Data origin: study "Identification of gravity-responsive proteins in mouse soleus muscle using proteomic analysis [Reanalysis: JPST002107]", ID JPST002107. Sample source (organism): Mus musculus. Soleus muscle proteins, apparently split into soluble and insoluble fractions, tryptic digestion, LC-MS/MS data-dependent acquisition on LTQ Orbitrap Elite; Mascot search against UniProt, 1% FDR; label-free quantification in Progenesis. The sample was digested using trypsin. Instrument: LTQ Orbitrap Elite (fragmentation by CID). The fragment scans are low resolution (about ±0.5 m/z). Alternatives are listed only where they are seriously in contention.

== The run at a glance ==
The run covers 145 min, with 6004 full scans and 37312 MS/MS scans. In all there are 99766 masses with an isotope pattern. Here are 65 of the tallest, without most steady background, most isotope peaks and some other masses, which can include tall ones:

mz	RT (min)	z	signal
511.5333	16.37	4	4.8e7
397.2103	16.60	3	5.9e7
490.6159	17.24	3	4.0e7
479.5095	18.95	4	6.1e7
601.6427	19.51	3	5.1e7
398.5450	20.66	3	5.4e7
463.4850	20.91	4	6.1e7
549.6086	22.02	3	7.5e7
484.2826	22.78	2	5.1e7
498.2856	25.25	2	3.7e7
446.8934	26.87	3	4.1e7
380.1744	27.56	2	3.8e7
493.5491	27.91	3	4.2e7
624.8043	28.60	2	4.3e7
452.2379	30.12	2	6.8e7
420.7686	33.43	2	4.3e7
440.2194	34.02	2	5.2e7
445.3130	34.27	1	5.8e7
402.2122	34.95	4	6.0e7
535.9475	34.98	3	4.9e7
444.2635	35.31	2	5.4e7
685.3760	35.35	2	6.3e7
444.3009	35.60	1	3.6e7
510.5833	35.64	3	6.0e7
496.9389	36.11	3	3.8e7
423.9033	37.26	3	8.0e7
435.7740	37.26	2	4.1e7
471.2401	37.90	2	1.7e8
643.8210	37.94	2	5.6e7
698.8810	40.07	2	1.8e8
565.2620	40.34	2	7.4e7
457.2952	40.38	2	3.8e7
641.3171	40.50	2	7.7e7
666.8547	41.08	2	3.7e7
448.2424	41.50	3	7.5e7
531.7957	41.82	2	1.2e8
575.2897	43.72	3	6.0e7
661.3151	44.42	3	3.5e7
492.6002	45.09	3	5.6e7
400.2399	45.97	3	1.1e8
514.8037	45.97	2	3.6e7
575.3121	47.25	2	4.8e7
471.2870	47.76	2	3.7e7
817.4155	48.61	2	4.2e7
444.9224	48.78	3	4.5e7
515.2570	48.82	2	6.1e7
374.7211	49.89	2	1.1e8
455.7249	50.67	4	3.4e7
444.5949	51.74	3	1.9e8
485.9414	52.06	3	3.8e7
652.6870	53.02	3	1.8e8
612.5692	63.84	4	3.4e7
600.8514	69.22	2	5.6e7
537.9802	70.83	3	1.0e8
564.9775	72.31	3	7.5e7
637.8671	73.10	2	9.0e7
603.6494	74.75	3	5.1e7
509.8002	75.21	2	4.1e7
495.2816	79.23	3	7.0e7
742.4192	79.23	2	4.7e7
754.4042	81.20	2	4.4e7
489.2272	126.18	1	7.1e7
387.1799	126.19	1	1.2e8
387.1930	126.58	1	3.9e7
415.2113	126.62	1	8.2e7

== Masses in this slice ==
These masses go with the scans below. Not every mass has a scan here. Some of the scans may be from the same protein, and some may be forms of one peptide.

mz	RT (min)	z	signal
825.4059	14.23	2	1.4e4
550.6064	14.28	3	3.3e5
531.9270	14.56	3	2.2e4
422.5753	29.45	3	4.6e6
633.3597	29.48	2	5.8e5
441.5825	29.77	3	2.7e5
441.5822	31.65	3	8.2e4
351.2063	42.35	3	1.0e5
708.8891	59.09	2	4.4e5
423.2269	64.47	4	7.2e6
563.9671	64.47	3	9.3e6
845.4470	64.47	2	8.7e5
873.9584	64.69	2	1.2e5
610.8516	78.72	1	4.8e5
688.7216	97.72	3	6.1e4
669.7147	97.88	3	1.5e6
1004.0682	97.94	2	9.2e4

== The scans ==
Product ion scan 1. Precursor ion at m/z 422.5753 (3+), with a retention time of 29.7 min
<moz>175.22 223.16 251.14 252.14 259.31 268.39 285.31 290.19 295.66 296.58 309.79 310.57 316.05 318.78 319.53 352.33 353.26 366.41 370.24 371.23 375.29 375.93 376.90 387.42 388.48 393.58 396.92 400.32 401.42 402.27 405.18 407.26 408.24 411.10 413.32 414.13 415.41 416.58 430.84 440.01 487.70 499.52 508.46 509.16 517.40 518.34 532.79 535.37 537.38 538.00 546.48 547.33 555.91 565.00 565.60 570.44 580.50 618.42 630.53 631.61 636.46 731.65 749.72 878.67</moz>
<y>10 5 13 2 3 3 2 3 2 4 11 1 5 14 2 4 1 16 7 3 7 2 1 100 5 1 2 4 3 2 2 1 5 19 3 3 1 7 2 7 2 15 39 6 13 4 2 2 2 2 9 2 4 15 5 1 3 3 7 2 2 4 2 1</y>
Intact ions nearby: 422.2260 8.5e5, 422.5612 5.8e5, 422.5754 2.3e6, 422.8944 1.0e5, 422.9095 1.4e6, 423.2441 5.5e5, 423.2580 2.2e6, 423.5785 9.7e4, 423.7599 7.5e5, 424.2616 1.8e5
Top candidate: HLHFTLVKDR, secure, 99%
From: Glycogen phosphorylase, muscle form (Pygm, Q9WUB3) (or a close relative)
Ions assigned: 175.22 is y(1); 223.16 is a(2); 251.14 is b(2); 290.19 is y(2); 309.79 is b(5)-H2O 2+; 316.05 is y(5) 2+; 318.78 is b(5) 2+; 366.41 is y(6) 2+ or b(6)-H2O 2+; 375.29 is b(6) 2+; 400.32 is y(3)-H2O; 440.01 is y(7) 2+; 499.52 is y(8)-H2O 2+ or y(4)-H2O; 508.46 is y(8) 2+; 517.40 is y(4); 518.34 is y(4) iso1; 546.48 is b(9) 2+; 565.00 is y(9) 2+; 618.42 is b(5)-H2O; 630.53 is y(5); 631.61 is y(5) iso1; 731.65 is y(6)

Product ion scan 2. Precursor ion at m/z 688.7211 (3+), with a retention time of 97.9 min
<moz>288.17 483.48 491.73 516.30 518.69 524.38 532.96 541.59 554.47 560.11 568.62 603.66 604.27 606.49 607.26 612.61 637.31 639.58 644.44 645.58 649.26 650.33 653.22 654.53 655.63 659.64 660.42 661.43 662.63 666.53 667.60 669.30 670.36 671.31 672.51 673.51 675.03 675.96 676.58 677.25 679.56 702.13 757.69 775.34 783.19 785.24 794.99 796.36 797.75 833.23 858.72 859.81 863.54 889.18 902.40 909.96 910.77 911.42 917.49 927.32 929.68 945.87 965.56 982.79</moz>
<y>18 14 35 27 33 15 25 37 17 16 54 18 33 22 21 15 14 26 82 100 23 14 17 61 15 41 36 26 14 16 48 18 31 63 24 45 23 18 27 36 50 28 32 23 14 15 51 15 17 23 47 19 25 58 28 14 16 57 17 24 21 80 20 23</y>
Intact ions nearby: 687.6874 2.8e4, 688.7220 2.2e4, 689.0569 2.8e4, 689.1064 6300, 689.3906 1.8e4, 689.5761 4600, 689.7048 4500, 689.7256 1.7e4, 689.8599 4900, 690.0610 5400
Top candidate: (cam)-LKQEYFVVAATLQDIIR, uncertain, 55%; or LK(cam)QEYFVVAATLQDIIR, outside chance, 10%; or LKQE(cam)YFVVAATLQDIIR, outside chance, 5%
The fragments leave the site open.
From: Glycogen phosphorylase, muscle form (Pygm, Q9WUB3) (or a close relative), if the peptide is right
Ions assigned (best match): 288.17 is y(2); 483.48 is b(7) 2+; 516.30 is y(4); 532.96 is b(8) 2+; 568.62 is b(9) 2+; 604.27 is b(10) 2+; 644.44 is y(5); 654.53 is b(11) 2+; 673.51 is y(12) 2+; 757.69 is y(6); 775.34 is b(13) 2+; 858.72 is y(7); 859.81 is y(7) iso1; 889.18 is b(15) 2+; 929.68 is y(8); 945.87 is b(16) 2+; 965.56 is b(7)

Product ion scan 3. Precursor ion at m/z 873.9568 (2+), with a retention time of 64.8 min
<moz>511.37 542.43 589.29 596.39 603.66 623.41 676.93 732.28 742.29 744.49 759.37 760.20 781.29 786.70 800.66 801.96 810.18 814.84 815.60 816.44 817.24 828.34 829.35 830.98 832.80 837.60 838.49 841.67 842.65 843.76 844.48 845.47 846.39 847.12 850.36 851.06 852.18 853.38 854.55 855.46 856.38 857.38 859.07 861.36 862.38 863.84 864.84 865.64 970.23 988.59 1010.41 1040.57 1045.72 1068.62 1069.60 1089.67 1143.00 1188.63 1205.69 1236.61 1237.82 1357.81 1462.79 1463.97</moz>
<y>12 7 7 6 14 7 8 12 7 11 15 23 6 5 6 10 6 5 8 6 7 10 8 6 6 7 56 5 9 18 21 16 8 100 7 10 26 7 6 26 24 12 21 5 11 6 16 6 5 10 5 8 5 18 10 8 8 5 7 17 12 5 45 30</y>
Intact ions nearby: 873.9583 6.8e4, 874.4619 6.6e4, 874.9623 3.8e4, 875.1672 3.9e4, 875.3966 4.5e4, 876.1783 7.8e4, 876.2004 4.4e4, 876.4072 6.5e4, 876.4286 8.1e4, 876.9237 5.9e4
Top candidate: (cam)-ARPEFTLPVHFYGR, favoured, 65%
From: Glycogen phosphorylase, muscle form (Pygm, Q9WUB3), if the peptide is right
Ions assigned: 511.37 is b(4); 542.43 is y(4); 742.29 is b(6)-NH3; 759.37 is b(6); 844.48 is a(7); 855.46 is b(7)-NH3; 864.84 is parent-H2O 2+; 988.59 is y(8); 1068.62 is b(9); 1069.60 is b(9) iso1; 1089.67 is y(9); 1188.63 is b(10)-NH3; 1205.69 is b(10); 1236.61 is y(10); 1462.79 is y(12); 1463.97 is y(12) iso1

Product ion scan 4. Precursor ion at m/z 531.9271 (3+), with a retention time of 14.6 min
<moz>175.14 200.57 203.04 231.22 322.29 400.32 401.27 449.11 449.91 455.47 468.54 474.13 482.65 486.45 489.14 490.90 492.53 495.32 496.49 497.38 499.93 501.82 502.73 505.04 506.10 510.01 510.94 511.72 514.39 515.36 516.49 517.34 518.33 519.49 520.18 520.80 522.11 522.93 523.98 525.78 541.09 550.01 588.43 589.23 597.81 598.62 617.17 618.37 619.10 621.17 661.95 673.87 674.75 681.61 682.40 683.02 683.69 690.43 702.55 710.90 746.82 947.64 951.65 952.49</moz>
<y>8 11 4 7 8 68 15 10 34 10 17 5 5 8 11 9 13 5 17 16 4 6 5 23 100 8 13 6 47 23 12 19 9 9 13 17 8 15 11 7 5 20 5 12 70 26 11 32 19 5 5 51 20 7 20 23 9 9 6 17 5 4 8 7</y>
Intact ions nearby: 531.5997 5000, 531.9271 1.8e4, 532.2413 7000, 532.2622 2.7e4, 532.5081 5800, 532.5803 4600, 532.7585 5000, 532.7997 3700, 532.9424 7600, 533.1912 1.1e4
Top candidate: TQ(deam)QHYYEKDPKR, probable, 85%; or TQQ(deam)HYYEKDPKR, outside chance, 10%
The fragments leave the site open.
From: Glycogen phosphorylase, muscle form (Pygm, Q9WUB3)
Ions assigned (best match): 175.14 is y(1); 203.04 is a(2); 231.22 is b(2); 322.29 is y(5) 2+; 400.32 is y(3); 401.27 is y(3) iso1; 455.47 is y(10) 3+; 468.54 is y(7) 2+; 550.01 is y(8) 2+; 597.81 is b(9) 2+; 618.37 is y(9) 2+; 682.40 is y(10) 2+; 746.82 is y(11) 2+

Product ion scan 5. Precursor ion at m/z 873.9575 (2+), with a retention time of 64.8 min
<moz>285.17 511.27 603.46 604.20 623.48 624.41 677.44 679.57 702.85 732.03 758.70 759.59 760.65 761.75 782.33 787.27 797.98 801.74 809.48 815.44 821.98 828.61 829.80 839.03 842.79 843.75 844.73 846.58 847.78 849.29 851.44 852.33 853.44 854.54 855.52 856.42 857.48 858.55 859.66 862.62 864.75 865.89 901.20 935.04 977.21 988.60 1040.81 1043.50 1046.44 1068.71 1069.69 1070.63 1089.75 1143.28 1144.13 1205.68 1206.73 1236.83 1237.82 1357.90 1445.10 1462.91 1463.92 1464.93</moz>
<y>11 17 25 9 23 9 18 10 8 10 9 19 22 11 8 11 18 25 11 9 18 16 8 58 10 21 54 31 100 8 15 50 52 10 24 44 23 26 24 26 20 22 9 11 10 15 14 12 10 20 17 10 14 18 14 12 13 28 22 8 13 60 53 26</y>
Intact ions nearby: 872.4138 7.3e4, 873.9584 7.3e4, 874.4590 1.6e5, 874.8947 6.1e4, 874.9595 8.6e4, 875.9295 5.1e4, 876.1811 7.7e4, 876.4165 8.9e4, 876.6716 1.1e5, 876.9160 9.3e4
Top candidate: (cam)-ARPEFTLPVHFYGR, favoured, 80%
From: Glycogen phosphorylase, muscle form (Pygm, Q9WUB3), if the peptide is right
Ions assigned: 285.17 is b(2); 511.27 is b(4); 679.57 is y(5); 732.03 is y(12) 2+; 758.70 is b(12) 2+; 759.59 is b(6); 855.52 is b(7)-NH3; 858.55 is y(7)-NH3; 988.60 is y(8); 1068.71 is b(9); 1069.69 is b(9) iso1; 1089.75 is y(9); 1205.68 is b(10); 1236.83 is y(10); 1237.82 is y(10) iso1; 1462.91 is y(12); 1463.92 is y(12) iso1

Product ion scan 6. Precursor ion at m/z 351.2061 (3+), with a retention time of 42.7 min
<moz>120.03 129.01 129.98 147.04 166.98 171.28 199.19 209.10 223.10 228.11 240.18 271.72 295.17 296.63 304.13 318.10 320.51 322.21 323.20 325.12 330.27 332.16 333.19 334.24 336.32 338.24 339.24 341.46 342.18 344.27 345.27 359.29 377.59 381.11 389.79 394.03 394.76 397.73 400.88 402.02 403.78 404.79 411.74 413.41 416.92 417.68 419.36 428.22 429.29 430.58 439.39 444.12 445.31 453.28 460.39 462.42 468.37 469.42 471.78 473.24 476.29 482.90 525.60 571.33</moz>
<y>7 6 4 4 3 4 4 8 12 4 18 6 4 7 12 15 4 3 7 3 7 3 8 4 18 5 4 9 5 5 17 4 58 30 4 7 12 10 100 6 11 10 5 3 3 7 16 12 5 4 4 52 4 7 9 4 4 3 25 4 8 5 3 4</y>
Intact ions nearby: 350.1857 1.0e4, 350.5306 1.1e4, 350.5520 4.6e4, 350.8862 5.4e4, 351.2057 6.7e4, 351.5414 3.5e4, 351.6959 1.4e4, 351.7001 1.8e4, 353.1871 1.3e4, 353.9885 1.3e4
Top candidate: HLH(cam)FTLVK, outside chance, 35%; or (cam)-HLHFTLVK, outside chance, 25%; or H(cam)LHFTLVK, outside chance, 15%
The fragments leave the site open.
From: Glycogen phosphorylase, muscle form (Pygm, Q9WUB3) (or a close relative), if the peptide is right
Ions assigned (best match): 120.03 is imm(F); 147.04 is y(1); 223.10 is a(2) or b(3) 2+; 304.13 is y(5) 2+; 345.27 is parent-H2O 3+; 359.29 is y(3); 394.76 is b(6)-H2O 2+; 400.88 is y(6) 2+; 403.78 is b(6) 2+; 444.12 is b(7)-H2O 2+; 460.39 is y(4)

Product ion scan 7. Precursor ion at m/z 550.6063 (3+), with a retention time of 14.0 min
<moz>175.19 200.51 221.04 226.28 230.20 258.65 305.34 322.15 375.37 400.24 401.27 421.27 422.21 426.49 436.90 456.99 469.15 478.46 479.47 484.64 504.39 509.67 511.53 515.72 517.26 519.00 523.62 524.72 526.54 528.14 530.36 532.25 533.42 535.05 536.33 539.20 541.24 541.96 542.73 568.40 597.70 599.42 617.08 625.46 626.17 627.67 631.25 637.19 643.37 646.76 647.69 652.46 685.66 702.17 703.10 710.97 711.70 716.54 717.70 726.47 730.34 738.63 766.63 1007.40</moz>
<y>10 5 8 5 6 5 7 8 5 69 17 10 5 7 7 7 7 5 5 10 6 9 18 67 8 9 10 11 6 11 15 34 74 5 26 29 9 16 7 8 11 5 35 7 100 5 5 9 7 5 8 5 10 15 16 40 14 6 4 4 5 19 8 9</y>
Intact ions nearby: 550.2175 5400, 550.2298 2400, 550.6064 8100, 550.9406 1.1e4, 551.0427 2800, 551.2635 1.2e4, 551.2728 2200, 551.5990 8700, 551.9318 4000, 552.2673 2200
Top candidate: TQQH(cam)YYEKDPKR, uncertain, 50%; or TQQHYYE(cam)KDPKR, outside chance, 20%
The fragments leave the site open.
From: Glycogen phosphorylase, muscle form (Pygm, Q9WUB3), if the peptide is right
Ions assigned (best match): 175.19 is y(1); 230.20 is b(2); 400.24 is y(3); 401.27 is y(3) iso1; 504.39 is b(7) 2+; 568.40 is b(8) 2+; 617.08 is b(9)-H2O 2+; 625.46 is y(5)-H2O; 626.17 is b(9) 2+; 643.37 is y(5); 710.97 is y(10) 2+; 738.63 is b(11) 2+; 1007.40 is b(7)

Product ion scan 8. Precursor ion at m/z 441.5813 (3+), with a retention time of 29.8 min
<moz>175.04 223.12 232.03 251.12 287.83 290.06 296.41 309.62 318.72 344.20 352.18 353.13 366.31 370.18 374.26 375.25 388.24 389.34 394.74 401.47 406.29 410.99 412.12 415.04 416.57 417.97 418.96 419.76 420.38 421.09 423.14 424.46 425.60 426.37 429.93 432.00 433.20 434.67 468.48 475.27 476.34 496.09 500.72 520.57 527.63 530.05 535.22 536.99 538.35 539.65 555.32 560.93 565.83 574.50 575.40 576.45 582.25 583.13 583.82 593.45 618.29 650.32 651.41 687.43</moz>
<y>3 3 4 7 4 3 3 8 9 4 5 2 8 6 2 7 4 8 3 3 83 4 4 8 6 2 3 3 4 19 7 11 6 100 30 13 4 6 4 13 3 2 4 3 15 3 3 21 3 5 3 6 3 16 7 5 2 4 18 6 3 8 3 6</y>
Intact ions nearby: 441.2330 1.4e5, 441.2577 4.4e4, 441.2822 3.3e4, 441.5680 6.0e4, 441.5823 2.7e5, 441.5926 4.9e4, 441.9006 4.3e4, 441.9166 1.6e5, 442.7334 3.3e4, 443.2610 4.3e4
Compared with scan 1, this peptide measures about 57.02 Da heavier. Recurring here: scan 1's b(2), b(5) 2+, y(1) and y(2). Moved by the same mass, divided by the ion's charge: scan 1's y(4) to 574.50, y(5) to 687.43, y(8) 2+ to 536.99.
Top candidate: HLHFTLVK(cam)DR, favoured, 80%; or HLHFTLVKD(cam)R, outside chance, 5%
The fragments leave the site open.
From: Glycogen phosphorylase, muscle form (Pygm, Q9WUB3) (or a close relative)
Ions assigned (best match): 175.04 is y(1); 251.12 is b(2); 290.06 is y(2); 309.62 is b(5)-H2O 2+; 318.72 is b(5) 2+; 366.31 is b(6)-H2O 2+; 388.24 is b(3); 475.27 is y(3); 476.34 is y(3) iso1; 535.22 is b(4); 536.99 is y(8) 2+; 574.50 is y(4); 575.40 is y(4) iso1; 687.43 is y(5)

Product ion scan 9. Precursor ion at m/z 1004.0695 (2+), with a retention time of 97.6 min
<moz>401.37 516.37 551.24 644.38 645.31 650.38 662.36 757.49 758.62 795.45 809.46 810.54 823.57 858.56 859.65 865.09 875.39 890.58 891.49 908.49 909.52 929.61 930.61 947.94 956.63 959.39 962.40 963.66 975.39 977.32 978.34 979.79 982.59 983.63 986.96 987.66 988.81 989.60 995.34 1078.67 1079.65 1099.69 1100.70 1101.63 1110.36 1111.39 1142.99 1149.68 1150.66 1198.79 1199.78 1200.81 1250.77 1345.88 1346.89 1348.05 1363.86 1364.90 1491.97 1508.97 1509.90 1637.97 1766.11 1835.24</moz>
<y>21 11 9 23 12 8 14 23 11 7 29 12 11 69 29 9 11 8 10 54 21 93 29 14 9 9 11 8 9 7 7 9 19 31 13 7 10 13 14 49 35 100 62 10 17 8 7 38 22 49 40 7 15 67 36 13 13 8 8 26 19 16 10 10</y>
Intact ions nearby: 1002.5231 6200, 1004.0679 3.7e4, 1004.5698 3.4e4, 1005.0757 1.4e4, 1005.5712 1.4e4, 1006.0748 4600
Top candidate: LKQEYFVVAATLQDIIR, secure, 99%
From: Glycogen phosphorylase, muscle form (Pygm, Q9WUB3) (or a close relative)
Ions assigned: 401.37 is y(3); 516.37 is y(4); 644.38 is y(5) or b(5)-H2O; 662.36 is b(5); 757.49 is y(6); 758.62 is y(6) iso1; 809.46 is b(6); 810.54 is b(6) iso1; 858.56 is y(7); 859.65 is y(7) iso1; 890.58 is b(7)-H2O; 891.49 is b(7)-NH3; 908.49 is b(7); 909.52 is b(7) iso1; 929.61 is y(8); 930.61 is y(8) iso1; 982.59 is y(9)-H2O; 983.63 is y(9)-NH3; 989.60 is b(8)-H2O; 995.34 is parent-H2O 2+; 1078.67 is b(9); 1079.65 is b(9) iso1; 1099.69 is y(10); 1100.70 is y(10) iso1; 1149.68 is b(10); 1150.66 is b(10) iso1; 1198.79 is y(11); 1199.78 is y(11) iso1; 1250.77 is b(11); 1345.88 is y(12); 1346.89 is y(12) iso1; 1363.86 is b(12); 1364.90 is b(12) iso1; 1508.97 is y(13); 1509.90 is y(13) iso1; 1637.97 is y(14); 1766.11 is y(15)

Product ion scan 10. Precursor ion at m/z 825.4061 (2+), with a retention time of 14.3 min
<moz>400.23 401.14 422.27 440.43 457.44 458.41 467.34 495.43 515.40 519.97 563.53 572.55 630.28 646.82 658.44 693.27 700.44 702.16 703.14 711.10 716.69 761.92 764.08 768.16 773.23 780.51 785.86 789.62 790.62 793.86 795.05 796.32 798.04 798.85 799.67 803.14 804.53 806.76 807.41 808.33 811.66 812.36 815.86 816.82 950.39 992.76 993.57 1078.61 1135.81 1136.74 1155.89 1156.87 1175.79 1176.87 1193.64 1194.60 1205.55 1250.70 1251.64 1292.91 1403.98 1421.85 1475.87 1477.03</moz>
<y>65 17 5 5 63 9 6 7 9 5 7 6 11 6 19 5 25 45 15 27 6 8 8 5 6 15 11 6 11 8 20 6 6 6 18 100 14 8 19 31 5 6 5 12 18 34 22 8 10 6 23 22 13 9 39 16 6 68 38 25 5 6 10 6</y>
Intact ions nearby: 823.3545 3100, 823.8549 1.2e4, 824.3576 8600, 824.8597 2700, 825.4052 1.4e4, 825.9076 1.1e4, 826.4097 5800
Top candidate: TQQHYYEKDPK(cam)R, favoured, 65%; or TQQHYYEK(cam)DPKR, outside chance, 5%
The fragments leave the site open.
From: Glycogen phosphorylase, muscle form (Pygm, Q9WUB3), if the peptide is right
Ions assigned (best match): 440.43 is y(3)-NH3; 457.44 is y(3); 458.41 is y(3) iso1; 467.34 is a(4); 495.43 is b(4); 572.55 is y(4); 630.28 is a(5); 658.44 is b(5); 700.44 is y(5); 702.16 is y(10)-H2O 2+; 711.10 is y(10) 2+; 804.53 is b(6)-NH3; 811.66 is y(6)-H2O; 816.82 is parent-H2O 2+; 950.39 is b(7); 992.76 is y(7); 993.57 is y(7) iso1; 1078.61 is b(8); 1155.89 is y(8); 1175.79 is b(9)-H2O; 1176.87 is b(9)-H2O iso1; 1193.64 is b(9); 1194.60 is b(9) iso1; 1292.91 is y(9); 1475.87 is b(11); 1477.03 is b(11) iso1

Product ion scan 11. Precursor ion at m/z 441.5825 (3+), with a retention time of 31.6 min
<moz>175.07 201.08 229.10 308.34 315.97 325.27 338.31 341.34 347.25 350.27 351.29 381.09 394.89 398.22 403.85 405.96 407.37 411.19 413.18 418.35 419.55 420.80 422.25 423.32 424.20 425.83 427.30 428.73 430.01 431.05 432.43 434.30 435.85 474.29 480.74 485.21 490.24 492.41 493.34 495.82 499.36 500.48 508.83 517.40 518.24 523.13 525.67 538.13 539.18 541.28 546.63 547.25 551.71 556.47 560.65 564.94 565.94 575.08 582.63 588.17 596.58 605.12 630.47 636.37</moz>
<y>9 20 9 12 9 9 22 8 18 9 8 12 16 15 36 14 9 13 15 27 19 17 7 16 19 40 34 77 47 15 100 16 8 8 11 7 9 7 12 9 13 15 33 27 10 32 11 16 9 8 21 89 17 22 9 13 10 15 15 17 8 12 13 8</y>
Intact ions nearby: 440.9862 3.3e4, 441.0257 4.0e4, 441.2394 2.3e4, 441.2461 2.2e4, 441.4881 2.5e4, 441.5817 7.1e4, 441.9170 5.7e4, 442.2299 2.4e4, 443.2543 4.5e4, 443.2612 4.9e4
Against scan 1, this peptide measures about 57.02 Da heavier. Shared peaks include that scan's y(1), y(5), y(5) 2+ and y(9) 2+. Moved by the same mass, divided by the ion's charge: that scan's b(5) 2+ to 347.25, b(6) 2+ to 403.85, b(9) 2+ to 575.08.
Top candidate: H(cam)LHFTLVKDR, uncertain, 60%; or (cam)-HLHFTLVKDR, outside chance, 20%; or HLH(cam)FTLVKDR, outside chance, 5%
The fragments leave the site open.
From: Glycogen phosphorylase, muscle form (Pygm, Q9WUB3) (or a close relative)
Ions assigned (best match): 175.07 is y(1); 315.97 is y(5) 2+; 347.25 is b(5) 2+; 403.85 is b(6) 2+; 418.35 is y(3); 427.30 is b(3)-H2O; 435.85 is parent-H2O 3+; 517.40 is y(4) or b(8) 2+; 564.94 is y(9) 2+; 575.08 is b(9) 2+; 630.47 is y(5)

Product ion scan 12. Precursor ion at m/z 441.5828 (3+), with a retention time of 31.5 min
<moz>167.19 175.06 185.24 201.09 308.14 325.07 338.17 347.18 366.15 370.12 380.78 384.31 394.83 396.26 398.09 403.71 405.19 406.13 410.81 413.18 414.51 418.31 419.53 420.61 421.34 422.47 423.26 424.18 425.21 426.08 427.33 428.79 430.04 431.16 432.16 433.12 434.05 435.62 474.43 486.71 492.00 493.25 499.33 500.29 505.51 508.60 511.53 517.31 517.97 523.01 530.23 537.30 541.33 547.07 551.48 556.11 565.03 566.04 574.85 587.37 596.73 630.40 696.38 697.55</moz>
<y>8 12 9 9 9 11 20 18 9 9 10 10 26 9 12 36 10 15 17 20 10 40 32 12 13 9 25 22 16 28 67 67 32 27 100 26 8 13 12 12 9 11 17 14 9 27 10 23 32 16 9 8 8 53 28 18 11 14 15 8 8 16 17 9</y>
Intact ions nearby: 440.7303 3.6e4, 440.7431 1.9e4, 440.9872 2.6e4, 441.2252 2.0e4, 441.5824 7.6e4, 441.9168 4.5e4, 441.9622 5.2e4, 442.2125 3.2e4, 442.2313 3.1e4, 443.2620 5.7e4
Against scan 1, the neutral mass is about 57.02 Da heavier. The peaks in common include that scan's y(1), y(5) and y(9) 2+. Moved by the same mass, divided by the ion's charge: scan 1's b(2) to 308.14, b(5) 2+ to 347.18, b(6) 2+ to 403.71, b(9) 2+ to 574.85.
Top candidate: H(cam)LHFTLVKDR, favoured, 70%; or (cam)-HLHFTLVKDR, outside chance, 15%
The fragments leave the site open.
From: Glycogen phosphorylase, muscle form (Pygm, Q9WUB3) (or a close relative)
Ions assigned (best match): 167.19 is a(1); 175.06 is y(1); 308.14 is b(2); 347.18 is b(5) 2+; 366.15 is y(6) 2+; 403.71 is b(6) 2+; 418.31 is y(3); 517.31 is y(4) or b(8) 2+; 565.03 is y(9) 2+; 574.85 is b(9) 2+; 630.40 is y(5)

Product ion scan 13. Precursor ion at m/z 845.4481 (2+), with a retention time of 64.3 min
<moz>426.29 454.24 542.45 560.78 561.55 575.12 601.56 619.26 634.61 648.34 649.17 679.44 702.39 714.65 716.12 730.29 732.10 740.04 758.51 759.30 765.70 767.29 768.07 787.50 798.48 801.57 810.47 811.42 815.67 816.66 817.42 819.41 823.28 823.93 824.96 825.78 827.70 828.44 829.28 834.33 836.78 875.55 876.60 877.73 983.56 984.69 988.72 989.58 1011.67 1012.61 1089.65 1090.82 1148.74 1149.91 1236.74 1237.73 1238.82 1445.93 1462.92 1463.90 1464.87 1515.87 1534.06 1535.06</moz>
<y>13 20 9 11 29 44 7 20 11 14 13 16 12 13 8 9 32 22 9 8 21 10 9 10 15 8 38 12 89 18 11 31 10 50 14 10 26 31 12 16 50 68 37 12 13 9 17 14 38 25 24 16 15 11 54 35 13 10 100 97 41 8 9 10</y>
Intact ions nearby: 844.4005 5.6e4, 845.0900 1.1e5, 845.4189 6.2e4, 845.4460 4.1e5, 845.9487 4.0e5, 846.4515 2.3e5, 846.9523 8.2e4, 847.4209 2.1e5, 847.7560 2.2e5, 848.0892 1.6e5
Top candidate: ARPEFTLPVHFYGR, secure, 99%
From: Glycogen phosphorylase, muscle form (Pygm, Q9WUB3)
Ions assigned: 426.29 is a(4); 454.24 is b(4); 542.45 is y(4); 575.12 is b(10) 2+; 601.56 is b(5); 679.44 is y(5); 702.39 is b(6); 732.10 is y(12) 2+; 758.51 is b(13) 2+; 787.50 is a(7); 798.48 is b(7)-NH3; 815.67 is b(7); 816.66 is b(7) iso1; 836.78 is parent-H2O 2+; 875.55 is y(7); 876.60 is y(7) iso1; 988.72 is y(8); 1011.67 is b(9); 1012.61 is b(9) iso1; 1089.65 is y(9); 1090.82 is y(9) iso1; 1148.74 is b(10); 1149.91 is b(10) iso1; 1236.74 is y(10); 1237.73 is y(10) iso1; 1462.92 is y(12); 1463.90 is y(12) iso1; 1515.87 is b(13)

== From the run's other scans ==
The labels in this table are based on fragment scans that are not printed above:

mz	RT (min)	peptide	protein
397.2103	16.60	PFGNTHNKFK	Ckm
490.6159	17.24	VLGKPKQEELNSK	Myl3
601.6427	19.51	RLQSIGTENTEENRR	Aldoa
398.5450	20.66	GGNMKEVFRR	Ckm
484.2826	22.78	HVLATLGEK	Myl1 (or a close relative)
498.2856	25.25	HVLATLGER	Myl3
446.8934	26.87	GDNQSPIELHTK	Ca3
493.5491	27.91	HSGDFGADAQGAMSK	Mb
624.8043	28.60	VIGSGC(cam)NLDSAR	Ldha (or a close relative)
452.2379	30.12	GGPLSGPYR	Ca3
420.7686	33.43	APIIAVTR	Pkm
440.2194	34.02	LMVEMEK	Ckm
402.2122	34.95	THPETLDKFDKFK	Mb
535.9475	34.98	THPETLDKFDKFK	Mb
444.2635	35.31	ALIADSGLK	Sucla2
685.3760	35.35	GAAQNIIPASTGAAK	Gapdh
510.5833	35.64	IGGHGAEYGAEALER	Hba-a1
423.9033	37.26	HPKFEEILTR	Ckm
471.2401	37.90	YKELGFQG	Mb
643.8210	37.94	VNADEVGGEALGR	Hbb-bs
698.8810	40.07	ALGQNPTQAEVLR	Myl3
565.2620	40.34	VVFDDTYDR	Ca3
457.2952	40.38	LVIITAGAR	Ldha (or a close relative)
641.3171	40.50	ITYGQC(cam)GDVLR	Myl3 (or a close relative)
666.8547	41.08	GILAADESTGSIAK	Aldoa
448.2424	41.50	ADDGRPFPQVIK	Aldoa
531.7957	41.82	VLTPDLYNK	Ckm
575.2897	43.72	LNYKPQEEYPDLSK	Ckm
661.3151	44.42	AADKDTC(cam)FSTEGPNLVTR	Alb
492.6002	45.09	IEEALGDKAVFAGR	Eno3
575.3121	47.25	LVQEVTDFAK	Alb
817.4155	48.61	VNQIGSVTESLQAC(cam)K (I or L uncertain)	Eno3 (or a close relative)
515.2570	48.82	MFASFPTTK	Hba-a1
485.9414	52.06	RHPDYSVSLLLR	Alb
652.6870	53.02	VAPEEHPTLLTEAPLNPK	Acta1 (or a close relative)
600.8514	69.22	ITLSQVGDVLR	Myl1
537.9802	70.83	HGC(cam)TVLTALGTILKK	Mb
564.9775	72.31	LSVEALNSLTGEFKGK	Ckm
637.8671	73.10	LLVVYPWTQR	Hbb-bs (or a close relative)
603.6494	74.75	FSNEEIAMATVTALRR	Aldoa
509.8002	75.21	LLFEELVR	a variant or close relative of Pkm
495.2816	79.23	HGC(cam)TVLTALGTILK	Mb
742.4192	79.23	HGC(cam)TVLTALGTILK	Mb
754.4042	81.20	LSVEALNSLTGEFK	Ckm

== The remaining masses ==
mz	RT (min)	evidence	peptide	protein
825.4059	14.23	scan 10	TQQHYYEKDPK(cam)R (uncertain)	Pygm, if the peptide is right
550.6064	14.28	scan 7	TQQH(cam)YYEKDPKR (only a guess)	Pygm, if the peptide is right
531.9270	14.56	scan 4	TQ(deam)QHYYEKDPKR (site uncertain)	Pygm
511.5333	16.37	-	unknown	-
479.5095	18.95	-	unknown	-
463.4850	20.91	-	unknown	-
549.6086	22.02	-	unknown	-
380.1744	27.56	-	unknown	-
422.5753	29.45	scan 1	HLHFTLVKDR	Pygm (or a close relative)
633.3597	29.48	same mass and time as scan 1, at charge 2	HLHFTLVKDR	Pygm (or a close relative)
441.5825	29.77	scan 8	HLHFTLVK(cam)DR (site uncertain)	Pygm (or a close relative)
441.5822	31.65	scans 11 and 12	H(cam)LHFTLVKDR (site uncertain)	Pygm (or a close relative)
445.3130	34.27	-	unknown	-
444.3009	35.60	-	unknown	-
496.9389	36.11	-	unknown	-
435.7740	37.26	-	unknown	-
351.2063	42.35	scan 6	HLH(cam)FTLVK (only a guess)	Pygm (or a close relative), if the peptide is right
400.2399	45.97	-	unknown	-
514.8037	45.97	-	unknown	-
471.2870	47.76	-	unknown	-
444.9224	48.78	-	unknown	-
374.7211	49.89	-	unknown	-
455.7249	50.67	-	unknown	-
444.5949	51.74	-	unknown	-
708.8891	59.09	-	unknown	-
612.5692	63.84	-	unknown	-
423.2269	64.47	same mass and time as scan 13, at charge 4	ARPEFTLPVHFYGR	Pygm
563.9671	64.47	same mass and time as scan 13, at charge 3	ARPEFTLPVHFYGR	Pygm
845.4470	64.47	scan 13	ARPEFTLPVHFYGR	Pygm
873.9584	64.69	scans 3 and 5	(cam)-ARPEFTLPVHFYGR (uncertain)	Pygm, if the peptide is right
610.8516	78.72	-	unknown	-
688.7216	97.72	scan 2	(cam)-LKQEYFVVAATLQDIIR (uncertain)	Pygm (or a close relative), if the peptide is right
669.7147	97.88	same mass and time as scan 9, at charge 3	LKQEYFVVAATLQDIIR	Pygm (or a close relative)
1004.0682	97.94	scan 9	LKQEYFVVAATLQDIIR	Pygm (or a close relative)
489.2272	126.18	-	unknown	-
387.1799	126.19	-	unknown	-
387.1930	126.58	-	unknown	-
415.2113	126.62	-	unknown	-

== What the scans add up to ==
- Scans 1, 4, 8, 9, 11, 12 and 13: 4 peptides of Glycogen phosphorylase, muscle form (Pygm, Q9WUB3). These scans cover residues 35-44, 71-82, 193-206 and 294-310 of its 842 residues. 2 of the peptides could also come from a close relative. Scans 2, 3, 5, 6, 7 and 10 may belong here too.